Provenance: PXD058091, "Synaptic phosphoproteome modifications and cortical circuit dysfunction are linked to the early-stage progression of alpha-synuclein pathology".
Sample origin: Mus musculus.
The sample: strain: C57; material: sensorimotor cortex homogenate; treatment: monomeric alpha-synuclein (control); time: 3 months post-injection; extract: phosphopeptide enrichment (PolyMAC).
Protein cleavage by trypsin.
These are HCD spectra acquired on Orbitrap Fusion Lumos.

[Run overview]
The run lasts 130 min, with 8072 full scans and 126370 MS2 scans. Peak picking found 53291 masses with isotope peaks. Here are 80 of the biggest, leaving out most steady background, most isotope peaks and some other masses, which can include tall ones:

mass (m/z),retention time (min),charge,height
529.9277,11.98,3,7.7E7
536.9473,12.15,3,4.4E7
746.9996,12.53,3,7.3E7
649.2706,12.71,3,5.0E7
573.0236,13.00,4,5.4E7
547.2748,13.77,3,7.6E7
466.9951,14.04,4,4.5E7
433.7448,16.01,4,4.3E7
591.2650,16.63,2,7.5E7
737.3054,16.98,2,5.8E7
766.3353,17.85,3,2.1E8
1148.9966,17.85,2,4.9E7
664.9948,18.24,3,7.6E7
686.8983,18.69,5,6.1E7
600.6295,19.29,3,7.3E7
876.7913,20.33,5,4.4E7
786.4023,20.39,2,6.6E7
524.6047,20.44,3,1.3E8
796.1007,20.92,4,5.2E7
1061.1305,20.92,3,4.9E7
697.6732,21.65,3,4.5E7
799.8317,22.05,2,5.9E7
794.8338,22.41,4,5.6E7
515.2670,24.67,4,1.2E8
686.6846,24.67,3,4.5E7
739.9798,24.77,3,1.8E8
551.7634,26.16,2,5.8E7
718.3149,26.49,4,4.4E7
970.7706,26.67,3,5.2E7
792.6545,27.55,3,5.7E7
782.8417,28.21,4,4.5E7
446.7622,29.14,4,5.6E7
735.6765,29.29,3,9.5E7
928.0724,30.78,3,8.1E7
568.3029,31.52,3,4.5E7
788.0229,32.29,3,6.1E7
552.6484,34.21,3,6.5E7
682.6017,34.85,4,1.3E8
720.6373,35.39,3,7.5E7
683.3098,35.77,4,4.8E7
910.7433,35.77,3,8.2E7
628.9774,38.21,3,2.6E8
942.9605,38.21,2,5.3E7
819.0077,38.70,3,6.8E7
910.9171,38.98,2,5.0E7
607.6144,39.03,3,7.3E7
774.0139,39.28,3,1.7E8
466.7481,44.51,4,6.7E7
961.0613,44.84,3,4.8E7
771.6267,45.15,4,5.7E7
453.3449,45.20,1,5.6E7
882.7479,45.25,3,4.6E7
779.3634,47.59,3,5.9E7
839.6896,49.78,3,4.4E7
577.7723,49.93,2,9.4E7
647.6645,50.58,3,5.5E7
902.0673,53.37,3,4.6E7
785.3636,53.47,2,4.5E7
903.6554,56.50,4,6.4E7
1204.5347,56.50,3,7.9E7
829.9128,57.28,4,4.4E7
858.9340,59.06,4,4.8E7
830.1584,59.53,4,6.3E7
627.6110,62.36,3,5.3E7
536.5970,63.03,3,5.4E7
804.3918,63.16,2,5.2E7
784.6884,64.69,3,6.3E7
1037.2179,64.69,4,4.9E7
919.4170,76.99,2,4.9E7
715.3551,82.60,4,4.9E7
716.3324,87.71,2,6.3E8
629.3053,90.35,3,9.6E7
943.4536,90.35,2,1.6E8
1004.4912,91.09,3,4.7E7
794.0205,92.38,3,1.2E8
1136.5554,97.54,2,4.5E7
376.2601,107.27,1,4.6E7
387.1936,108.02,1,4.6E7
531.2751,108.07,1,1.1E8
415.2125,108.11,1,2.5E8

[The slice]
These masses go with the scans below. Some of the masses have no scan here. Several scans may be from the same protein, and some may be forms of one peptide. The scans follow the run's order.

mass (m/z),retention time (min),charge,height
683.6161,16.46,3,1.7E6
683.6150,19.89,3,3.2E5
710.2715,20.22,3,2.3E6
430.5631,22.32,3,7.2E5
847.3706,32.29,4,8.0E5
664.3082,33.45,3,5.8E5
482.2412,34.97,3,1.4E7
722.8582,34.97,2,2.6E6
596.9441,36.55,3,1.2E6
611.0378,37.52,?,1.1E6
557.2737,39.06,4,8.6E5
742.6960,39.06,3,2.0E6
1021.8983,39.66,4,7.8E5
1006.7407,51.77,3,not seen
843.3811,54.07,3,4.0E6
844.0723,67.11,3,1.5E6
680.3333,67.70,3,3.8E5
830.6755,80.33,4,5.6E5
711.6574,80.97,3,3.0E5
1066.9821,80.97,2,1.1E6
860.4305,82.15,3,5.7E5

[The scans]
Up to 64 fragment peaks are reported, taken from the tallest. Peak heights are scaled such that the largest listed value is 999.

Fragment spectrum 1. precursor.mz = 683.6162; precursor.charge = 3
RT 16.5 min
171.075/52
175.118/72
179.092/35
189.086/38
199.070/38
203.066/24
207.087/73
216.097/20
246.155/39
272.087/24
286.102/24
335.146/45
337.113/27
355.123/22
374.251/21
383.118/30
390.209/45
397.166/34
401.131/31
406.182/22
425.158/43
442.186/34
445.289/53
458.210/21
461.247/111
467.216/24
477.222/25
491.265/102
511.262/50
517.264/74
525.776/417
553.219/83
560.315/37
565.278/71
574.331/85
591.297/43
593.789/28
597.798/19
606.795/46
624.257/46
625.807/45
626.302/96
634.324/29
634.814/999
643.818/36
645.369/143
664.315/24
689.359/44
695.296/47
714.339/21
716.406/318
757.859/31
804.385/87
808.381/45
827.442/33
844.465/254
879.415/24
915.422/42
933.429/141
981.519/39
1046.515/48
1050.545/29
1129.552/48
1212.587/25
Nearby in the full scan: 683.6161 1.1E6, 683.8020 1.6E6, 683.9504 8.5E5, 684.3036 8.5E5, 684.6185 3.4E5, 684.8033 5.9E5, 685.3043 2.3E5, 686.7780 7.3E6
Peptide candidates:
* ESSDSTNTT[Phospho]IEDEDAKAR - 60%
* ES[Phospho]SDSTNTTIEDEDAKAR - 15%
* ESS[Phospho]DSTNTTIEDEDAKAR - 10%
* ESSDS[Phospho]TNTTIEDEDAKAR - 5%
The doubt is over which residue is modified.
Source protein: Calcium/calmodulin-dependent protein kinase type II subunit beta (Camk2b, P28652)
Fragment ions, assuming the first:
171.075/52 "?"
175.118/72 "y1"
179.092/35 "?"
189.086/38 "a2"
199.070/38 "b2-H2O"
203.066/24 "?"
207.087/73 "?"
216.097/20 "?"
246.155/39 "y2"
272.087/24 "?"
286.102/24 "b3-H2O"
335.146/45 "?"
337.113/27 "?"
355.123/22 "?"
374.251/21 "y3"
383.118/30 "?"
390.209/45 "?"
397.166/34 "?"
401.131/31 "b4-H2O"
406.182/22 "?"
425.158/43 "?"
442.186/34 "?"
445.289/53 "y4"
458.210/21 "y8-H2O 2+"
461.247/111 "?"
467.216/24 "y8 2+"
477.222/25 "?"
491.265/102 "?"
511.262/50 "?"
517.264/74 "?"
525.776/417 "?"
553.219/83 "?"
560.315/37 "y5"
565.278/71 "y10-H3PO4 2+"
574.331/85 "?"
591.297/43 "?"
593.789/28 "?"
597.798/19 "?"
606.795/46 "?"
624.257/46 "?"
625.807/45 "?"
626.302/96 "?"
634.324/29 "?"
634.814/999 "?"
643.818/36 "?"
645.369/143 "?"
664.315/24 "?"
689.359/44 "y6"
695.296/47 "?"
714.339/21 "?"
716.406/318 "?"
757.859/31 "?"
804.385/87 "y7"
808.381/45 "?"
827.442/33 "?"
844.465/254 "?"
879.415/24 "?"
915.422/42 "y8-H2O"
933.429/141 "y8"
981.519/39 "?"
1046.515/48 "y9"
1050.545/29 "?"
1129.552/48 "y10-H3PO4"
1212.587/25 "?"

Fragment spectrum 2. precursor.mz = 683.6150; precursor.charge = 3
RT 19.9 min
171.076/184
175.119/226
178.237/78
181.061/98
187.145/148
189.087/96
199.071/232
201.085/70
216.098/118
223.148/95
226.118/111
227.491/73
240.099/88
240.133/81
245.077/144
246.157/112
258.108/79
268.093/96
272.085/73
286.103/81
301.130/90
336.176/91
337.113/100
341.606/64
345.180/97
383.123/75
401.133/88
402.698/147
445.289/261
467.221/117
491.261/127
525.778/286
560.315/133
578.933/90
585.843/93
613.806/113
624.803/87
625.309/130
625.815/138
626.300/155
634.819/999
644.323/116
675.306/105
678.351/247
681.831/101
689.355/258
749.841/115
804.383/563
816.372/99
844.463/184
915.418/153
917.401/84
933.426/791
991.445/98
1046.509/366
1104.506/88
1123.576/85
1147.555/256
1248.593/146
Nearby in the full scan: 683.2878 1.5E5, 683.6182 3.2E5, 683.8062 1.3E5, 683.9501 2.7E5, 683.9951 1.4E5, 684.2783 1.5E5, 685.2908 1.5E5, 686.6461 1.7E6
Peptide candidates:
* ES[Phospho]SDSTNTTIEDEDAKAR - 40%
* ESS[Phospho]DSTNTTIEDEDAKAR - 25%
* ESSDS[Phospho]TNTTIEDEDAKAR - 25%
* ESSDST[Phospho]NTTIEDEDAKAR - 5%
The doubt is over which residue is modified.
Source protein: Calcium/calmodulin-dependent protein kinase type II subunit beta (Camk2b, P28652)
Fragment ions, assuming the first:
171.076/184 "internal-ST-H2O"
175.119/226 "y1"
178.237/78 "?"
181.061/98 "?"
187.145/148 "?"
189.087/96 "internal-ST"
199.071/232 "b2-H3PO4"
201.085/70 "?"
216.098/118 "internal-TN"
223.148/95 "y4 2+"
226.118/111 "?"
227.491/73 "?"
240.099/88 "?"
240.133/81 "?"
245.077/144 "internal-ED"
246.157/112 "y2"
258.108/79 "?"
268.093/96 "?"
272.085/73 "?"
286.103/81 "b3-H3PO4"
301.130/90 "?"
336.176/91 "y6-H2O 2+"
337.113/100 "?"
341.606/64 "?"
345.180/97 "y6 2+"
383.123/75 "?"
401.133/88 "b4-H3PO4"
402.698/147 "y7 2+"
445.289/261 "y4"
467.221/117 "y8 2+"
491.261/127 "?"
525.778/286 "?"
560.315/133 "y5"
578.933/90 "?"
585.843/93 "?"
613.806/113 "?"
624.803/87 "y11 2+"
625.309/130 "y11 2+ 13C"
625.815/138 "y11 2+ 13C2"
626.300/155 "?"
634.819/999 "?"
644.323/116 "?"
675.306/105 "?"
678.351/247 "?"
681.831/101 "y12 2+"
689.355/258 "y6"
749.841/115 "?"
804.383/563 "y7"
816.372/99 "?"
844.463/184 "?"
915.418/153 "y8-H2O"
917.401/84 "?"
933.426/791 "y8"
991.445/98 "?"
1046.509/366 "y9"
1104.506/88 "?"
1123.576/85 "?"
1147.555/256 "y10"
1248.593/146 "y11"

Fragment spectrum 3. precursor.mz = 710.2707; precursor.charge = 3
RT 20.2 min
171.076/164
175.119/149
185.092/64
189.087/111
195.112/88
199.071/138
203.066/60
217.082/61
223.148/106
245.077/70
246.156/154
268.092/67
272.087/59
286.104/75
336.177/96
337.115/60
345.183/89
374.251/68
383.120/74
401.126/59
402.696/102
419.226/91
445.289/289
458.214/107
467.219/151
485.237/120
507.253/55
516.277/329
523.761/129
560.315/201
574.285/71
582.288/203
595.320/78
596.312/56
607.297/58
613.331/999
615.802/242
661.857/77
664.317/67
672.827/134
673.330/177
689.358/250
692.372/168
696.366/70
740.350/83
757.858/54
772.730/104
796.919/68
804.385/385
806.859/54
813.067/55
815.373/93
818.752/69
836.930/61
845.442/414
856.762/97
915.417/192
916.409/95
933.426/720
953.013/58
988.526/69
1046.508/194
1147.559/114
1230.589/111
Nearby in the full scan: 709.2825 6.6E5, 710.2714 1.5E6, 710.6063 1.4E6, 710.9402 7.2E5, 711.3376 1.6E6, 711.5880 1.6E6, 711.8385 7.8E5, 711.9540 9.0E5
Peptide candidates:
* ESSDS[Phospho]TNT[Phospho]TIEDEDAKAR - 50%
* ESSDST[Phospho]NT[Phospho]TIEDEDAKAR - 20%
* ESS[Phospho]DSTNT[Phospho]TIEDEDAKAR - 15%
The doubt is over which residue is modified.
Source protein: Calcium/calmodulin-dependent protein kinase type II subunit beta (Camk2b, P28652)
Fragment ions, assuming the first:
171.076/164 "?"
175.119/149 "y1"
185.092/64 "?"
189.087/111 "a2"
195.112/88 "?"
199.071/138 "b2-H2O"
203.066/60 "internal-SD"
217.082/61 "b2"
223.148/106 "y4 2+"
245.077/70 "internal-ED"
246.156/154 "y2"
268.092/67 "?"
272.087/59 "?"
286.104/75 "b3-H2O"
336.177/96 "y6-H2O 2+"
337.115/60 "?"
345.183/89 "y6 2+"
374.251/68 "y3"
383.120/74 "?"
401.126/59 "b4-H2O"
402.696/102 "y7 2+"
419.226/91 "?"
445.289/289 "y4"
458.214/107 "y8-H2O 2+"
467.219/151 "y8 2+"
485.237/120 "?"
507.253/55 "?"
516.277/329 "?"
523.761/129 "y9 2+"
560.315/201 "y5"
574.285/71 "y10 2+"
582.288/203 "?"
595.320/78 "?"
596.312/56 "?"
607.297/58 "?"
613.331/999 "?"
615.802/242 "y11-H3PO4 2+"
661.857/77 "?"
664.317/67 "?"
672.827/134 "y12-H3PO4 2+"
673.330/177 "y12-H3PO4 2+ 13C"
689.358/250 "y6"
692.372/168 "?"
696.366/70 "?"
740.350/83 "?"
757.858/54 "?"
772.730/104 "?"
796.919/68 "?"
804.385/385 "y7"
806.859/54 "?"
813.067/55 "?"
815.373/93 "?"
818.752/69 "?"
836.930/61 "?"
845.442/414 "?"
856.762/97 "?"
915.417/192 "y8-H2O"
916.409/95 "y8-NH3"
933.426/720 "y8"
953.013/58 "?"
988.526/69 "?"
1046.508/194 "y9"
1147.559/114 "y10"
1230.589/111 "y11-H3PO4"

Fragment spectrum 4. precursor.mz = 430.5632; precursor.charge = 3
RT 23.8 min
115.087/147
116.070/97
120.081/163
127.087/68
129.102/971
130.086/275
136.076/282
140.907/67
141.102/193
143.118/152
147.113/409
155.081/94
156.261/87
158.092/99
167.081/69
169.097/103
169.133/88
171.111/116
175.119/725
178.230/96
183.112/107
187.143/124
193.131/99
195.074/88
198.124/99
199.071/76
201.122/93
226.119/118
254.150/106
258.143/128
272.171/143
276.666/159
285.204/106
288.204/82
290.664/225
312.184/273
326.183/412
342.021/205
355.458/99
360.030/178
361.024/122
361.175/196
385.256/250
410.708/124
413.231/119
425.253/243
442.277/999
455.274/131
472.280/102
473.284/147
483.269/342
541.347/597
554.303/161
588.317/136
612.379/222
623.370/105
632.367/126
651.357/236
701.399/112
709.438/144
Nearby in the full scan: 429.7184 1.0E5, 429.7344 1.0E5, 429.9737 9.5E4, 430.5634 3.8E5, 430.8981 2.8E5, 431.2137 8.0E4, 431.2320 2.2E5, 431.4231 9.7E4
Peptide candidates:
* RKS[Phospho]EPAVGPLR - 99%
Source protein: Sorbin and SH3 domain-containing protein 2 (Sorbs2, Q3UTJ2)
Fragment ions:
115.087/147 "?"
116.070/97 "?"
120.081/163 "?"
127.087/68 "internal-GP-CO"
129.102/971 "?"
130.086/275 "?"
136.076/282 "?"
140.907/67 "?"
141.102/193 "internal-PA-CO"
143.118/152 "internal-AV-CO"
147.113/409 "?"
155.081/94 "internal-GP"
156.261/87 "?"
158.092/99 "y1-NH3"
167.081/69 "?"
169.097/103 "internal-PA"
169.133/88 "?"
171.111/116 "internal-AV"
175.119/725 "y1"
178.230/96 "?"
183.112/107 "?"
187.143/124 "?"
193.131/99 "y3 2+"
195.074/88 "?"
198.124/99 "?"
199.071/76 "?"
201.122/93 "?"
226.119/118 "?"
254.150/106 "internal-VGP"
258.143/128 "?"
272.171/143 "?"
276.666/159 "?"
285.204/106 "b2"
288.204/82 "y2"
290.664/225 "b5-H3PO4 2+"
312.184/273 "?"
326.183/412 "b6-H3PO4 2+"
342.021/205 "?"
355.458/99 "?"
360.030/178 "?"
361.024/122 "?"
361.175/196 "?"
385.256/250 "y3"
410.708/124 "?"
413.231/119 "?"
425.253/243 "y4-NH3"
442.277/999 "y4"
455.274/131 "?"
472.280/102 "?"
473.284/147 "?"
483.269/342 "b4-H3PO4"
541.347/597 "y5"
554.303/161 "?"
588.317/136 "?"
612.379/222 "y6"
623.370/105 "?"
632.367/126 "?"
651.357/236 "b6-H3PO4"
701.399/112 "?"
709.438/144 "y7"

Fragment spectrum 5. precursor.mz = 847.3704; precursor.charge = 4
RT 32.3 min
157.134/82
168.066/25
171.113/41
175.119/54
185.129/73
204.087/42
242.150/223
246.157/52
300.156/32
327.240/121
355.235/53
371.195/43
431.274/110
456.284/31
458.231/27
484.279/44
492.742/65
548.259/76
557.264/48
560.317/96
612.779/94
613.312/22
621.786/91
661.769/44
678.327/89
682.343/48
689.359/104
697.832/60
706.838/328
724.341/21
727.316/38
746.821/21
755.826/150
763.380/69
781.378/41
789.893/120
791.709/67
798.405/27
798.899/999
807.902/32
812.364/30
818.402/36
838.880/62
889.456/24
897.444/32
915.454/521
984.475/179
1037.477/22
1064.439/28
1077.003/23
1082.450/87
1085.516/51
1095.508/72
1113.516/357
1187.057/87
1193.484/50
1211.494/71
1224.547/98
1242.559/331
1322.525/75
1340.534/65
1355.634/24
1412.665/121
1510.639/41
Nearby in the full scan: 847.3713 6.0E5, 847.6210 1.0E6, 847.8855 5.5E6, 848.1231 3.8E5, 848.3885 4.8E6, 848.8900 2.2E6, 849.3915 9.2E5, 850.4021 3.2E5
Peptide candidates:
* QLSESESSLEMDDERYFNEMS[Phospho]AQGLRPR via the M+2 peak - 50%
* QLSESESSLEMDDERYFN[Deamidated]EMS[Phospho]AQGLRPR via the M+1 peak - 5%
The 1 Da shift has two readings: isotope or deamidation.
Source protein: Coiled-coil domain-containing protein 6 (Ccdc6, D3YZP9), if the peptide is right
Fragment ions, assuming the first:
157.134/82 "?"
168.066/25 "?"
171.113/41 "?"
175.119/54 "y1"
185.129/73 "?"
204.087/42 "?"
242.150/223 "b2"
246.157/52 "?"
300.156/32 "?"
327.240/121 "?"
355.235/53 "?"
371.195/43 "?"
431.274/110 "?"
456.284/31 "?"
458.231/27 "b4"
484.279/44 "?"
492.742/65 "?"
548.259/76 "y9 2+"
557.264/48 "?"
560.317/96 "?"
612.779/94 "y10 2+"
613.312/22 "?"
621.786/91 "?"
661.769/44 "?"
678.327/89 "?"
682.343/48 "?"
689.359/104 "?"
697.832/60 "?"
706.838/328 "?"
724.341/21 "?"
727.316/38 "?"
746.821/21 "?"
755.826/150 "?"
763.380/69 "?"
781.378/41 "?"
789.893/120 "?"
791.709/67 "?"
798.405/27 "?"
798.899/999 "?"
807.902/32 "?"
812.364/30 "?"
818.402/36 "?"
838.880/62 "?"
889.456/24 "?"
897.444/32 "?"
915.454/521 "?"
984.475/179 "?"
1037.477/22 "?"
1064.439/28 "?"
1077.003/23 "?"
1082.450/87 "y17 2+"
1085.516/51 "?"
1095.508/72 "y9"
1113.516/357 "?"
1187.057/87 "?"
1193.484/50 "?"
1211.494/71 "?"
1224.547/98 "y10"
1242.559/331 "?"
1322.525/75 "?"
1340.534/65 "?"
1355.634/24 "?"
1412.665/121 "?"
1510.639/41 "?"

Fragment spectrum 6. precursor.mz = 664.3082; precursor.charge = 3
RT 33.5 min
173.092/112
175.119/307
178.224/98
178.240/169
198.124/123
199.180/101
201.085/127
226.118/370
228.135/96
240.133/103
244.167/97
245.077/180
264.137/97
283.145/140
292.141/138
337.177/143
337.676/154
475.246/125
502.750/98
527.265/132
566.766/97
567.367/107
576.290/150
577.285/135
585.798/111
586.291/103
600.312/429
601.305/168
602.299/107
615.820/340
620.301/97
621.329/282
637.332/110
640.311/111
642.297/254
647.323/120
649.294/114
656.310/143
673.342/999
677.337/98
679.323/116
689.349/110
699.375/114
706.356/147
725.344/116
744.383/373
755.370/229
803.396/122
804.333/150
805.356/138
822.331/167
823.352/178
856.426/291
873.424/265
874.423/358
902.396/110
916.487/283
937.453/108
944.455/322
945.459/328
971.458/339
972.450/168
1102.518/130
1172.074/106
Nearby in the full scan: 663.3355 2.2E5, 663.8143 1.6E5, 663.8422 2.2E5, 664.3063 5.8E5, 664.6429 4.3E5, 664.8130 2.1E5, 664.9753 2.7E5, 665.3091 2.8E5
Peptide candidates:
* KSS[Phospho]PPASSPQAEAPTGGWR - 50%
* KS[Phospho]SPPASSPQAEAPTGGWR - 30%
* KSSPPASS[Phospho]PQAEAPTGGWR - 15%
* KSSPPAS[Phospho]SPQAEAPTGGWR - 5%
The doubt is over which residue is modified.
Source protein: G protein-coupled receptor kinase (GRK6, O70296)
Fragment ions, assuming the first:
173.092/112 "?"
175.119/307 "y1"
178.224/98 "?"
178.240/169 "?"
198.124/123 "b2-H2O"
199.180/101 "?"
201.085/127 "?"
226.118/370 "?"
228.135/96 "?"
240.133/103 "b5-H3PO4 2+"
244.167/97 "?"
245.077/180 "?"
264.137/97 "?"
283.145/140 "?"
292.141/138 "?"
337.177/143 "y6 2+"
337.676/154 "?"
475.246/125 "y4"
502.750/98 "?"
527.265/132 "?"
566.766/97 "?"
567.367/107 "?"
576.290/150 "y5"
577.285/135 "?"
585.798/111 "?"
586.291/103 "?"
600.312/429 "?"
601.305/168 "?"
602.299/107 "?"
615.820/340 "?"
620.301/97 "y12-NH3 2+"
621.329/282 "?"
637.332/110 "b7-H3PO4"
640.311/111 "?"
642.297/254 "?"
647.323/120 "?"
649.294/114 "?"
656.310/143 "y6-NH3"
673.342/999 "y6"
677.337/98 "?"
679.323/116 "?"
689.349/110 "?"
699.375/114 "?"
706.356/147 "?"
725.344/116 "?"
744.383/373 "y7"
755.370/229 "?"
803.396/122 "?"
804.333/150 "b8-H2O"
805.356/138 "?"
822.331/167 "b8"
823.352/178 "?"
856.426/291 "?"
873.424/265 "y8"
874.423/358 "?"
902.396/110 "?"
916.487/283 "?"
937.453/108 "?"
944.455/322 "y9"
945.459/328 "y9 13C"
971.458/339 "?"
972.450/168 "?"
1102.518/130 "?"
1172.074/106 "?"

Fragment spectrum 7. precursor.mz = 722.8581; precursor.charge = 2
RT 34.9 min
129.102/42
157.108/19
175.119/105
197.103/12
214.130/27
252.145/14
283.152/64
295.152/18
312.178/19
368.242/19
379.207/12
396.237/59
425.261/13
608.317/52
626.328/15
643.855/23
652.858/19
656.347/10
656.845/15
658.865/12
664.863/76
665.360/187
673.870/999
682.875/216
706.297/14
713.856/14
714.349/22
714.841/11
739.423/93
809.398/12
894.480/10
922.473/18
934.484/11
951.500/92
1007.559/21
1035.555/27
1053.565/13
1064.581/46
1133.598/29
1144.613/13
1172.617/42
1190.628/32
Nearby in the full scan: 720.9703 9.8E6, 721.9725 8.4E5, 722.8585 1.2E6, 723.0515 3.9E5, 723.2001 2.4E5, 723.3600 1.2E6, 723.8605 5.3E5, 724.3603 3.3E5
Peptide candidates:
* RGS[Phospho]LPDNSILHR - 99%
Source protein: Sorbin and SH3 domain-containing protein 2 (Sorbs2, Q3UTJ2)
Fragment ions:
129.102/42 "?"
157.108/19 "y1-H2O"
175.119/105 "y1"
197.103/12 "b2-NH3"
214.130/27 "b2"
252.145/14 "?"
283.152/64 "b3-H3PO4"
295.152/18 "y2-NH3"
312.178/19 "y2"
368.242/19 "?"
379.207/12 "?"
396.237/59 "b4-H3PO4"
425.261/13 "y3"
608.317/52 "b6-H3PO4"
626.328/15 "?"
643.855/23 "?"
652.858/19 "?"
656.347/10 "?"
656.845/15 "?"
658.865/12 "?"
664.863/76 "?"
665.360/187 "?"
673.870/999 "p-H3PO4 2+"
682.875/216 "?"
706.297/14 "b6"
713.856/14 "p-H2O 2+"
714.349/22 "p-NH3 2+"
714.841/11 "?"
739.423/93 "y6"
809.398/12 "b8-H3PO4"
894.480/10 "?"
922.473/18 "b9-H3PO4"
934.484/11 "y8-NH3"
951.500/92 "y8"
1007.559/21 "?"
1035.555/27 "b10-H3PO4"
1053.565/13 "?"
1064.581/46 "y9"
1133.598/29 "y10-H3PO4"
1144.613/13 "?"
1172.617/42 "b11-H3PO4"
1190.628/32 "y11-H3PO4"

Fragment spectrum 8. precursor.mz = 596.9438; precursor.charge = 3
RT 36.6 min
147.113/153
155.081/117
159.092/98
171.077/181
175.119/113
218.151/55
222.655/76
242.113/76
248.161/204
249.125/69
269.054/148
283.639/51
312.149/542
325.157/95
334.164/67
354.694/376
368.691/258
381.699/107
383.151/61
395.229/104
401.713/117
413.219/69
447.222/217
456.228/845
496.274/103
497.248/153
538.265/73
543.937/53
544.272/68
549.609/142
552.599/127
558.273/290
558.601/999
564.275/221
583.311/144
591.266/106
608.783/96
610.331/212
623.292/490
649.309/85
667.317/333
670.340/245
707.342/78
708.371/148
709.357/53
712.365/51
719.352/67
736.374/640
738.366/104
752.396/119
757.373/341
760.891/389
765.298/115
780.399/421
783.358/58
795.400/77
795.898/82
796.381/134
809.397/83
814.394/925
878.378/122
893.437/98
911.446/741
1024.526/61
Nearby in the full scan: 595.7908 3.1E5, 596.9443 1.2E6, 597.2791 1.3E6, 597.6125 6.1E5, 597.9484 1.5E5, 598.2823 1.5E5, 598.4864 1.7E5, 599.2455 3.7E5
Peptide candidates:
* TS[Phospho]PGRADLPGSSSTFTK - 95%
Source protein: Sorbin and SH3 domain-containing protein 2 (Sorbs2, Q3UTJ2)
Fragment ions:
147.113/153 "y1"
155.081/117 "internal-PG"
159.092/98 "?"
171.077/181 "b2-H3PO4"
175.119/113 "?"
218.151/55 "?"
222.655/76 "?"
242.113/76 "internal-PGS"
248.161/204 "y2"
249.125/69 "internal-TF"
269.054/148 "b2"
283.639/51 "?"
312.149/542 "?"
325.157/95 "?"
334.164/67 "b7-H3PO4 2+"
354.694/376 "?"
368.691/258 "?"
381.699/107 "?"
383.151/61 "b7 2+"
395.229/104 "y3"
401.713/117 "?"
413.219/69 "?"
447.222/217 "y9-H2O 2+"
456.228/845 "y9 2+"
496.274/103 "y4"
497.248/153 "internal-PGRAD"
538.265/73 "?"
543.937/53 "?"
544.272/68 "?"
549.609/142 "?"
552.599/127 "?"
558.273/290 "?"
558.601/999 "?"
564.275/221 "?"
583.311/144 "y5"
591.266/106 "p-NH3 3+"
608.783/96 "?"
610.331/212 "internal-PGRADL"
623.292/490 "?"
649.309/85 "?"
667.317/333 "b7-H3PO4"
670.340/245 "y6"
707.342/78 "?"
708.371/148 "?"
709.357/53 "?"
712.365/51 "y14 2+"
719.352/67 "?"
736.374/640 "?"
738.366/104 "?"
752.396/119 "?"
757.373/341 "y7"
760.891/389 "y15 2+"
765.298/115 "b7"
780.399/421 "b8-H3PO4"
783.358/58 "?"
795.400/77 "y16-H3PO4 2+"
795.898/82 "y16-H3PO4 2+ 13C"
796.381/134 "y8-H2O"
809.397/83 "?"
814.394/925 "y8"
878.378/122 "b8"
893.437/98 "y9-H2O"
911.446/741 "y9"
1024.526/61 "y10"

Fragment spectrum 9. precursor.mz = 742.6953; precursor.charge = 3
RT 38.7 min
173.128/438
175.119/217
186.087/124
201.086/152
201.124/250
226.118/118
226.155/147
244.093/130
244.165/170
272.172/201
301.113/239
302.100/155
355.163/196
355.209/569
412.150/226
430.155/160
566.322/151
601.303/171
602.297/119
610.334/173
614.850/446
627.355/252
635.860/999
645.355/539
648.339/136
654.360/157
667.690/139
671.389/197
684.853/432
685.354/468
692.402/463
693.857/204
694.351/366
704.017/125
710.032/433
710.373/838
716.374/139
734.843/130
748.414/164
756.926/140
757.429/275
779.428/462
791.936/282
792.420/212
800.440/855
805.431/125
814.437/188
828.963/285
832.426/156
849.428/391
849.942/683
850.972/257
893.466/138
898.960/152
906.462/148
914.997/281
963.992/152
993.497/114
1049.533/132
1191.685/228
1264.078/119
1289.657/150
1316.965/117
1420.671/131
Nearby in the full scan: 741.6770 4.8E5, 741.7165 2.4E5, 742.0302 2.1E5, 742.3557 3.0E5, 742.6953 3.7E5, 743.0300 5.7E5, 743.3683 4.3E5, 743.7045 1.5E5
Peptide candidates:
* GAGDEVSELPAPARS[Phospho]PPRSPR - 85%
* GAGDEVSELPAPARSPPRS[Phospho]PR - 10%
The doubt is over which residue is modified.
Source protein: Voltage-dependent calcium channel beta subunit-associated regulatory protein (Cbarp, Q66L44)
Fragment ions, assuming the first:
173.128/438 "?"
175.119/217 "y1"
186.087/124 "b3"
201.086/152 "?"
201.124/250 "?"
226.118/118 "?"
226.155/147 "?"
244.093/130 "internal-AGD"
244.165/170 "?"
272.172/201 "y2"
301.113/239 "b4"
302.100/155 "internal-GDE"
355.163/196 "?"
355.209/569 "y6 2+"
412.150/226 "b5-H2O"
430.155/160 "b5"
566.322/151 "?"
601.303/171 "?"
602.297/119 "?"
610.334/173 "?"
614.850/446 "?"
627.355/252 "?"
635.860/999 "y12-H3PO4 2+"
645.355/539 "?"
648.339/136 "?"
654.360/157 "?"
667.690/139 "?"
671.389/197 "?"
684.853/432 "y12 2+"
685.354/468 "y12 2+ 13C"
692.402/463 "y13-H3PO4 2+"
693.857/204 "?"
694.351/366 "?"
704.017/125 "?"
710.032/433 "p-H3PO4 3+"
710.373/838 "p-H3PO4 3+ 13C"
716.374/139 "?"
734.843/130 "?"
748.414/164 "?"
756.926/140 "y14-H3PO4 2+"
757.429/275 "?"
779.428/462 "?"
791.936/282 "?"
792.420/212 "?"
800.440/855 "y15-H3PO4 2+"
805.431/125 "?"
814.437/188 "?"
828.963/285 "?"
832.426/156 "?"
849.428/391 "y15 2+"
849.942/683 "?"
850.972/257 "?"
893.466/138 "?"
898.960/152 "y16 2+"
906.462/148 "?"
914.997/281 "?"
963.992/152 "?"
993.497/114 "?"
1049.533/132 "?"
1191.685/228 "?"
1264.078/119 "?"
1289.657/150 "?"
1316.965/117 "?"
1420.671/131 "?"

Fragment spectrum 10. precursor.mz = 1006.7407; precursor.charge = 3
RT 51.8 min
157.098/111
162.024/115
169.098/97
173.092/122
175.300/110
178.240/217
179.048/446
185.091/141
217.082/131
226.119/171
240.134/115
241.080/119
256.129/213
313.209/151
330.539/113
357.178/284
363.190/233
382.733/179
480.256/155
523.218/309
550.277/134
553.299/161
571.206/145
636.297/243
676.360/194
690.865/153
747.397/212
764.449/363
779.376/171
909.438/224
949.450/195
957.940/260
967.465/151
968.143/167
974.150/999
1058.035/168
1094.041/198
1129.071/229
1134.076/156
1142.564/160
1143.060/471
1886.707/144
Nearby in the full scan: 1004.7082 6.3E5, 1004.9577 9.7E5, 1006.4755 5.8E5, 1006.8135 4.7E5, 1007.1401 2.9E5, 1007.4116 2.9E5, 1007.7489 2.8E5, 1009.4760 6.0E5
Peptide candidates:
* SPATPQAKPDGAAGMAAEEEEDEYS[Phospho]GGLC[Carbamidomethyl] - 45%
* SPATPQAKPDGAAGMAAEEEEDEY[Phospho]SGGLC[Carbamidomethyl] - 15%
The doubt is over which residue is modified.
Source protein: Gamma-soluble NSF attachment protein (Napg, Q9CWZ7), if the peptide is right
Fragment ions, assuming the first:
157.098/111 "a2"
162.024/115 "?"
169.098/97 "?"
173.092/122 "?"
175.300/110 "?"
178.240/217 "?"
179.048/446 "y1"
185.091/141 "b2"
217.082/131 "?"
226.119/171 "?"
240.134/115 "?"
241.080/119 "?"
256.129/213 "b3"
313.209/151 "?"
330.539/113 "?"
357.178/284 "b4"
363.190/233 "?"
382.733/179 "?"
480.256/155 "?"
523.218/309 "?"
550.277/134 "?"
553.299/161 "?"
571.206/145 "?"
636.297/243 "b7-NH3"
676.360/194 "?"
690.865/153 "?"
747.397/212 "?"
764.449/363 "?"
779.376/171 "?"
909.438/224 "?"
949.450/195 "?"
957.940/260 "?"
967.465/151 "?"
968.143/167 "?"
974.150/999 "?"
1058.035/168 "?"
1094.041/198 "?"
1129.071/229 "?"
1134.076/156 "?"
1142.564/160 "?"
1143.060/471 "?"
1886.707/144 "?"

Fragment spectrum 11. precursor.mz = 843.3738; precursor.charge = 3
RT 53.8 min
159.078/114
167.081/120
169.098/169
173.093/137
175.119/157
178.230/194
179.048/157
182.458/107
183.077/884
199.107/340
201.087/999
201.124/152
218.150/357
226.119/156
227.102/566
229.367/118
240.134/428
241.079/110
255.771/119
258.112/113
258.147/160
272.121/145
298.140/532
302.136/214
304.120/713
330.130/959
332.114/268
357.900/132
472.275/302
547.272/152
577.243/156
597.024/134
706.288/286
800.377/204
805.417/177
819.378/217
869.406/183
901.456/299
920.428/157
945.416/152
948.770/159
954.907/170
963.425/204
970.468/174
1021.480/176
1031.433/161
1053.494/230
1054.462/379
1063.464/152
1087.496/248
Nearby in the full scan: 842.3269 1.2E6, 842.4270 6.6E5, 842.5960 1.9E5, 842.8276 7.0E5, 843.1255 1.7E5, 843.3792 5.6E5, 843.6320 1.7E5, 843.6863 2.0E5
Peptide candidates:
* GSLPPAALESSDS[Phospho]TNTTIEDEDAK - 30%
* GSLPPAALES[Phospho]SDSTNTTIEDEDAK - 15%
* GSLPPAALESSDST[Phospho]NTTIEDEDAK - 15%
* GSLPPAALESS[Phospho]DSTNTTIEDEDAK - 15%
The doubt is over which residue is modified.
Source protein: a variant or close relative of Calcium/calmodulin-dependent protein kinase type II subunit beta (Camk2b, P28652), if the peptide is right
Fragment ions, assuming the first:
159.078/114 "?"
167.081/120 "?"
169.098/169 "?"
173.093/137 "?"
175.119/157 "?"
178.230/194 "?"
179.048/157 "?"
182.458/107 "?"
183.077/884 "?"
199.107/340 "?"
201.087/999 "?"
201.124/152 "y2-NH3"
218.150/357 "y2"
226.119/156 "?"
227.102/566 "?"
229.367/118 "?"
240.134/428 "b3-H2O"
241.079/110 "?"
255.771/119 "?"
258.112/113 "?"
258.147/160 "b3"
272.121/145 "?"
298.140/532 "?"
302.136/214 "?"
304.120/713 "?"
330.130/959 "?"
332.114/268 "?"
357.900/132 "?"
472.275/302 "?"
547.272/152 "?"
577.243/156 "y5"
597.024/134 "?"
706.288/286 "y6"
800.377/204 "?"
805.417/177 "?"
819.378/217 "y7"
869.406/183 "?"
901.456/299 "?"
920.428/157 "y8"
945.416/152 "?"
948.770/159 "?"
954.907/170 "?"
963.425/204 "?"
970.468/174 "?"
1021.480/176 "y9"
1031.433/161 "?"
1053.494/230 "?"
1054.462/379 "?"
1063.464/152 "?"
1087.496/248 "?"

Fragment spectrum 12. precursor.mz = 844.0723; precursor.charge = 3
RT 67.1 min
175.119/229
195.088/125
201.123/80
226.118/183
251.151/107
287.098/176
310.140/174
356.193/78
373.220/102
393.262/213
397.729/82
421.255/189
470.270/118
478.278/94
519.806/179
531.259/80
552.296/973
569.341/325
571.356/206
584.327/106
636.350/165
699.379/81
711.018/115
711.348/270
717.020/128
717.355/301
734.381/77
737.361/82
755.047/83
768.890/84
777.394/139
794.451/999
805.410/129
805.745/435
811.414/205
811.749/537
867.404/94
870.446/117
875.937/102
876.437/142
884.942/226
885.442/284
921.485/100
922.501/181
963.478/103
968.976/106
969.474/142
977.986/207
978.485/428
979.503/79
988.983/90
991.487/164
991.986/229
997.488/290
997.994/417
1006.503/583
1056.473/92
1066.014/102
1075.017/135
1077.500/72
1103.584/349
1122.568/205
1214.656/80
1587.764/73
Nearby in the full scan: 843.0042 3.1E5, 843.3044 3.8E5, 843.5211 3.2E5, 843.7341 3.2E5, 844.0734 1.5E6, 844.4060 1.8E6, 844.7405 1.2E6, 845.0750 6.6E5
Peptide candidates:
* GLLHGWSQSS[Phospho]TEEVPRDVVPTR - 45%
* GLLHGWSQS[Phospho]STEEVPRDVVPTR - 35%
The doubt is over which residue is modified.
Source protein: Sorbin and SH3 domain-containing protein 2 (Sorbs2, Q3UTJ2), if the peptide is right
Fragment ions, assuming the first:
175.119/229 "y1"
195.088/125 "?"
201.123/80 "?"
226.118/183 "?"
251.151/107 "?"
287.098/176 "?"
310.140/174 "?"
356.193/78 "y3-NH3"
373.220/102 "y3"
393.262/213 "a4"
397.729/82 "?"
421.255/189 "b4"
470.270/118 "y8 2+"
478.278/94 "b5"
519.806/179 "y9 2+"
531.259/80 "?"
552.296/973 "?"
569.341/325 "?"
571.356/206 "y5"
584.327/106 "y10 2+"
636.350/165 "?"
699.379/81 "?"
711.018/115 "?"
711.348/270 "?"
717.020/128 "?"
717.355/301 "?"
734.381/77 "?"
737.361/82 "?"
755.047/83 "?"
768.890/84 "?"
777.394/139 "y14-H3PO4 2+"
794.451/999 "?"
805.410/129 "?"
805.745/435 "?"
811.414/205 "p-H3PO4 3+"
811.749/537 "p-H3PO4 3+ 13C"
867.404/94 "?"
870.446/117 "?"
875.937/102 "?"
876.437/142 "?"
884.942/226 "y16-H3PO4 2+"
885.442/284 "y16-H3PO4 2+ 13C"
921.485/100 "?"
922.501/181 "y8-NH3"
963.478/103 "?"
968.976/106 "?"
969.474/142 "?"
977.986/207 "y17-H3PO4 2+"
978.485/428 "y17-H3PO4 2+ 13C"
979.503/79 "?"
988.983/90 "?"
991.487/164 "?"
991.986/229 "?"
997.488/290 "?"
997.994/417 "?"
1006.503/583 "y18-H3PO4 2+"
1056.473/92 "?"
1066.014/102 "?"
1075.017/135 "y19-H3PO4 2+"
1077.500/72 "?"
1103.584/349 "?"
1122.568/205 "?"
1214.656/80 "?"
1587.764/73 "?"

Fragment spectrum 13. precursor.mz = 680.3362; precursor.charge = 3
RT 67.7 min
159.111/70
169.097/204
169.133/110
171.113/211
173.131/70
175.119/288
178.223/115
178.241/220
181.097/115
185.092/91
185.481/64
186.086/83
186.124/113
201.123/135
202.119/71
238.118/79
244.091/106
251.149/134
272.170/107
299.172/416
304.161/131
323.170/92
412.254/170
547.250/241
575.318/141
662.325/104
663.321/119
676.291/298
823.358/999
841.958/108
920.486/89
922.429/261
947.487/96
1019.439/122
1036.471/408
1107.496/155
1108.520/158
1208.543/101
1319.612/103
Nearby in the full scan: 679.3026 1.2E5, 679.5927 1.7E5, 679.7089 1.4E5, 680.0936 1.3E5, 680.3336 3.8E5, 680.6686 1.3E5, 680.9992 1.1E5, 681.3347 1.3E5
Peptide candidates:
* AVQLYQQTANVFENEER - 99%
Source protein: Gamma-soluble NSF attachment protein (Napg, Q9CWZ7)
Fragment ions:
159.111/70 "?"
169.097/204 "?"
169.133/110 "?"
171.113/211 "b2"
173.131/70 "?"
175.119/288 "y1"
178.223/115 "?"
178.241/220 "?"
181.097/115 "?"
185.092/91 "?"
185.481/64 "?"
186.086/83 "internal-AN"
186.124/113 "?"
201.123/135 "?"
202.119/71 "?"
238.118/79 "?"
244.091/106 "internal-EN"
251.149/134 "?"
272.170/107 "?"
299.172/416 "b3"
304.161/131 "y2"
323.170/92 "?"
412.254/170 "b4"
547.250/241 "y4"
575.318/141 "b5"
662.325/104 "?"
663.321/119 "?"
676.291/298 "y5"
823.358/999 "y6"
841.958/108 "?"
920.486/89 "?"
922.429/261 "y7"
947.487/96 "?"
1019.439/122 "y8-NH3"
1036.471/408 "y8"
1107.496/155 "y9"
1108.520/158 "?"
1208.543/101 "y10"
1319.612/103 "?"

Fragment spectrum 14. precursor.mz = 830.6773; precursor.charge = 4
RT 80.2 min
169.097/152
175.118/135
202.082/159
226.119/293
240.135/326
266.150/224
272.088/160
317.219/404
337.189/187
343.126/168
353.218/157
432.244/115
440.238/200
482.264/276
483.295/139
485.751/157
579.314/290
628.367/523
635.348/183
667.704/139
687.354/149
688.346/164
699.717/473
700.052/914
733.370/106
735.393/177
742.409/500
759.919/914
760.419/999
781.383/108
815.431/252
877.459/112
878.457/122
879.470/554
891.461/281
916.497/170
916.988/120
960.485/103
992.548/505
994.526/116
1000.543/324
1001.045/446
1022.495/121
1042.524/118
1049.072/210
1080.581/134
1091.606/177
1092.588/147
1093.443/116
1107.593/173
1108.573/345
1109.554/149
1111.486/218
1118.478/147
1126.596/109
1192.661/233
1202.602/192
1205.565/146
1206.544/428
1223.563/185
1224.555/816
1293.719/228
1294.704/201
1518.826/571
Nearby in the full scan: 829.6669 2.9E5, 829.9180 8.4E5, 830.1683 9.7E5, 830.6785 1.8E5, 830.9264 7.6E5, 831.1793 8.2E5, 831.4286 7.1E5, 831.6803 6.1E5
Peptide candidates:
* NSSAITS[Phospho]PKGSLPPAALEPQTTVIHNPVDGIK - 65%
* NSSAIT[Phospho]SPKGSLPPAALEPQTTVIHNPVDGIK - 15%
* NSSAITSPKGS[Phospho]LPPAALEPQTTVIHNPVDGIK - 5%
The doubt is over which residue is modified.
Source protein: Calcium/calmodulin-dependent protein kinase type II subunit beta (Camk2b, P28652)
Fragment ions, assuming the first:
169.097/152 "internal-PA"
175.118/135 "?"
202.082/159 "b2"
226.119/293 "internal-PQ"
240.135/326 "internal-PAA"
266.150/224 "internal-PPA"
272.088/160 "b3-NH3"
317.219/404 "y3"
337.189/187 "internal-PPAA"
343.126/168 "b4-NH3"
353.218/157 "internal-PAAL"
432.244/115 "y4"
440.238/200 "y8 2+"
482.264/276 "internal-PAALE"
483.295/139 "internal-PKGSL"
485.751/157 "?"
579.314/290 "internal-PPAALE"
628.367/523 "y6"
635.348/183 "?"
667.704/139 "?"
687.354/149 "?"
688.346/164 "?"
699.717/473 "y20 3+"
700.052/914 "y20 3+ 13C"
733.370/106 "?"
735.393/177 "?"
742.409/500 "y7"
759.919/914 "y14 2+"
760.419/999 "y14 2+ 13C"
781.383/108 "?"
815.431/252 "y15-H2O 2+"
877.459/112 "?"
878.457/122 "?"
879.470/554 "y8"
891.461/281 "?"
916.497/170 "y17 2+"
916.988/120 "?"
960.485/103 "?"
992.548/505 "y9"
994.526/116 "?"
1000.543/324 "y19 2+"
1001.045/446 "y19 2+ 13C"
1022.495/121 "?"
1042.524/118 "?"
1049.072/210 "y20 2+"
1080.581/134 "?"
1091.606/177 "?"
1092.588/147 "?"
1093.443/116 "?"
1107.593/173 "?"
1108.573/345 "?"
1109.554/149 "?"
1111.486/218 "?"
1118.478/147 "?"
1126.596/109 "?"
1192.661/233 "y11"
1202.602/192 "?"
1205.565/146 "b12-H2O"
1206.544/428 "b12-NH3"
1223.563/185 "b12"
1224.555/816 "?"
1293.719/228 "y12"
1294.704/201 "?"
1518.826/571 "y14"

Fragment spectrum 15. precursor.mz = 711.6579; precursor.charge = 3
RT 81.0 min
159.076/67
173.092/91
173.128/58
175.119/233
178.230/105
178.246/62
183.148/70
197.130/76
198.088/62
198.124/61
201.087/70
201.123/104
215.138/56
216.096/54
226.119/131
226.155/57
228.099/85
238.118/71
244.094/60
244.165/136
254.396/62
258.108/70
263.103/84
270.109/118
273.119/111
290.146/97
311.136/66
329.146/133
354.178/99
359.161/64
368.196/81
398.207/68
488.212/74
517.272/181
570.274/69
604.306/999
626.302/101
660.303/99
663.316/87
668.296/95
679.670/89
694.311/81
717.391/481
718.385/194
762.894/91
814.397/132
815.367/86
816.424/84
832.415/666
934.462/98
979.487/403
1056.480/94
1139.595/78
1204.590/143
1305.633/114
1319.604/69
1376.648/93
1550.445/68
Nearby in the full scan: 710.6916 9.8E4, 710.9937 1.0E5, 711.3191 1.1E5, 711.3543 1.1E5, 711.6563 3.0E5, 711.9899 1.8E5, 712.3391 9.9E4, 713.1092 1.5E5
Peptide candidates:
* GTGGVDTAATGS[Phospho]VFDISNLDR - 85%
* GTGGVDTAAT[Phospho]GSVFDISNLDR - 10%
The doubt is over which residue is modified.
Source protein: Creatine kinase U-type, mitochondrial (Ckmt1, P30275)
Fragment ions, assuming the first:
159.076/67 "b2"
173.092/91 "internal-TA"
173.128/58 "internal-IS-CO"
175.119/233 "y1"
178.230/105 "?"
178.246/62 "?"
183.148/70 "?"
197.130/76 "?"
198.088/62 "b3-H2O"
198.124/61 "?"
201.087/70 "?"
201.123/104 "internal-IS"
215.138/56 "?"
216.096/54 "b3"
226.119/131 "?"
226.155/57 "?"
228.099/85 "?"
238.118/71 "?"
244.094/60 "?"
244.165/136 "?"
254.396/62 "?"
258.108/70 "?"
263.103/84 "internal-FD"
270.109/118 "?"
273.119/111 "b4"
290.146/97 "y2"
311.136/66 "?"
329.146/133 "internal-GGVD"
354.178/99 "b5-H2O"
359.161/64 "?"
368.196/81 "?"
398.207/68 "?"
488.212/74 "?"
517.272/181 "y4"
570.274/69 "?"
604.306/999 "y5"
626.302/101 "?"
660.303/99 "?"
663.316/87 "?"
668.296/95 "?"
679.670/89 "?"
694.311/81 "?"
717.391/481 "y6"
718.385/194 "?"
762.894/91 "?"
814.397/132 "?"
815.367/86 "y15-NH3 2+"
816.424/84 "?"
832.415/666 "y7"
934.462/98 "?"
979.487/403 "y8"
1056.480/94 "?"
1139.595/78 "?"
1204.590/143 "y11-H3PO4"
1305.633/114 "y12-H3PO4"
1319.604/69 "?"
1376.648/93 "?"
1550.445/68 "?"

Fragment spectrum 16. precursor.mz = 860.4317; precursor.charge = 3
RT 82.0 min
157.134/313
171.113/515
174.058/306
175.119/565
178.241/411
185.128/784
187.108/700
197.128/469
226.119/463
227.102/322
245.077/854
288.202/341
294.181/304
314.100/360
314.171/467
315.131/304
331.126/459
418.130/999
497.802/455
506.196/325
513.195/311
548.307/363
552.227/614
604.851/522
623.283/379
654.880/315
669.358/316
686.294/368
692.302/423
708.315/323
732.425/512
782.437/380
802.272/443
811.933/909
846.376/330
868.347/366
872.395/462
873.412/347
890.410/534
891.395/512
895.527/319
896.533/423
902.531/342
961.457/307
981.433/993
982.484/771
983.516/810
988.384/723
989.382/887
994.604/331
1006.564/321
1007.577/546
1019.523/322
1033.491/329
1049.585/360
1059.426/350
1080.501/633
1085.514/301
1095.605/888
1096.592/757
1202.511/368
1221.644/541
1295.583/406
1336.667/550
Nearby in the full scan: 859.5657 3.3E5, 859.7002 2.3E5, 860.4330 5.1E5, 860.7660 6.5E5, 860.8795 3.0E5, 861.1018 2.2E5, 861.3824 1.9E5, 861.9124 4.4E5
Peptide candidates:
* LAEPVASSQVLIVAAAAPTS[Phospho]PDHSPA - 85%
Source protein: Voltage-dependent calcium channel beta subunit-associated regulatory protein (Cbarp, Q66L44)
Fragment ions:
157.134/313 "a2"
171.113/515 "?"
174.058/306 "?"
175.119/565 "?"
178.241/411 "?"
185.128/784 "b2"
187.108/700 "y2"
197.128/469 "?"
226.119/463 "?"
227.102/322 "?"
245.077/854 "?"
288.202/341 "?"
294.181/304 "?"
314.100/360 "?"
314.171/467 "b3"
315.131/304 "?"
331.126/459 "?"
418.130/999 "?"
497.802/455 "?"
506.196/325 "?"
513.195/311 "?"
548.307/363 "?"
552.227/614 "?"
604.851/522 "?"
623.283/379 "y6"
654.880/315 "?"
669.358/316 "?"
686.294/368 "y14 2+"
692.302/423 "y7-H3PO4"
708.315/323 "?"
732.425/512 "?"
782.437/380 "?"
802.272/443 "?"
811.933/909 "?"
846.376/330 "?"
868.347/366 "?"
872.395/462 "?"
873.412/347 "?"
890.410/534 "y9-H3PO4"
891.395/512 "?"
895.527/319 "?"
896.533/423 "?"
902.531/342 "?"
961.457/307 "?"
981.433/993 "?"
982.484/771 "?"
983.516/810 "?"
988.384/723 "y9"
989.382/887 "y9 13C"
994.604/331 "?"
1006.564/321 "?"
1007.577/546 "?"
1019.523/322 "?"
1033.491/329 "?"
1049.585/360 "?"
1059.426/350 "y10"
1080.501/633 "?"
1085.514/301 "?"
1095.605/888 "b11"
1096.592/757 "?"
1202.511/368 "?"
1221.644/541 "?"
1295.583/406 "?"
1336.667/550 "?"

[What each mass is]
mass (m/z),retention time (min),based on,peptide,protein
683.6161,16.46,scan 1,ESSDSTNTT[Phospho]IEDEDAKAR (site uncertain),Camk2b
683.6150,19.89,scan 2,ES[Phospho]SDSTNTTIEDEDAKAR (site uncertain),Camk2b
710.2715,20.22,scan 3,ESSDS[Phospho]TNT[Phospho]TIEDEDAKAR (site uncertain),Camk2b
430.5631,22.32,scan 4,RKS[Phospho]EPAVGPLR,Sorbs2
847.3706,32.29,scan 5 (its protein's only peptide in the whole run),QLSESESSLEMDDERYFNEMS[Phospho]AQGLRPR via the M+2 peak (uncertain),"Ccdc6, if the peptide is right (rests on one peptide)"
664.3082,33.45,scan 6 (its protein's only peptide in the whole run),KSS[Phospho]PPASSPQAEAPTGGWR (site uncertain),GRK6 (rests on one peptide)
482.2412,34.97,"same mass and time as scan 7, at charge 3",RGS[Phospho]LPDNSILHR,Sorbs2
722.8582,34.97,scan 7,RGS[Phospho]LPDNSILHR,Sorbs2
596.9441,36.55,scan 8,TS[Phospho]PGRADLPGSSSTFTK,Sorbs2
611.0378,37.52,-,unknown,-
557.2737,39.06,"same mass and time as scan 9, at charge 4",GAGDEVSELPAPARS[Phospho]PPRSPR (site uncertain),Cbarp
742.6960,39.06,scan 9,GAGDEVSELPAPARS[Phospho]PPRSPR (site uncertain),Cbarp
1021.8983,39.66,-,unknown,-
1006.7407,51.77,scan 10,SPATPQAKPDGAAGMAAEEEEDEYS[Phospho]GGLC[Carbamidomethyl] (only a guess),"Napg, if the peptide is right"
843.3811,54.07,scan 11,GSLPPAALESSDS[Phospho]TNTTIEDEDAK (only a guess),"a variant or close relative of Camk2b, if the peptide is right"
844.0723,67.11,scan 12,GLLHGWSQSS[Phospho]TEEVPRDVVPTR (only a guess),"Sorbs2, if the peptide is right"
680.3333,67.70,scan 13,AVQLYQQTANVFENEER,Napg
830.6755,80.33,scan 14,NSSAITS[Phospho]PKGSLPPAALEPQTTVIHNPVDGIK (site uncertain),Camk2b
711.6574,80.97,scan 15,GTGGVDTAATGS[Phospho]VFDISNLDR (site uncertain),Ckmt1
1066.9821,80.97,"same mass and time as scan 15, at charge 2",GTGGVDTAATGS[Phospho]VFDISNLDR (site uncertain),Ckmt1
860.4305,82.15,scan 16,LAEPVASSQVLIVAAAAPTS[Phospho]PDHSPA,Cbarp

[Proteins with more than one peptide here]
- Scans 1, 2, 3 and 14: 2 peptides of Calcium/calmodulin-dependent protein kinase type II subunit beta (Camk2b, P28652). These scans cover residues 361-410 of its 542 residues. Scan 11 may belong here too.
- Scans 4, 7 and 8: 3 peptides of Sorbin and SH3 domain-containing protein 2 (Sorbs2, Q3UTJ2). These scans cover residues 337-347, 357-373 and 827-838 of its 1180 residues. Scan 12 may belong here too.
- Scans 9 and 16: 2 peptides of Voltage-dependent calcium channel beta subunit-associated regulatory protein (Cbarp, Q66L44). These scans cover residues 506-526 and 673-698 of its 698 residues.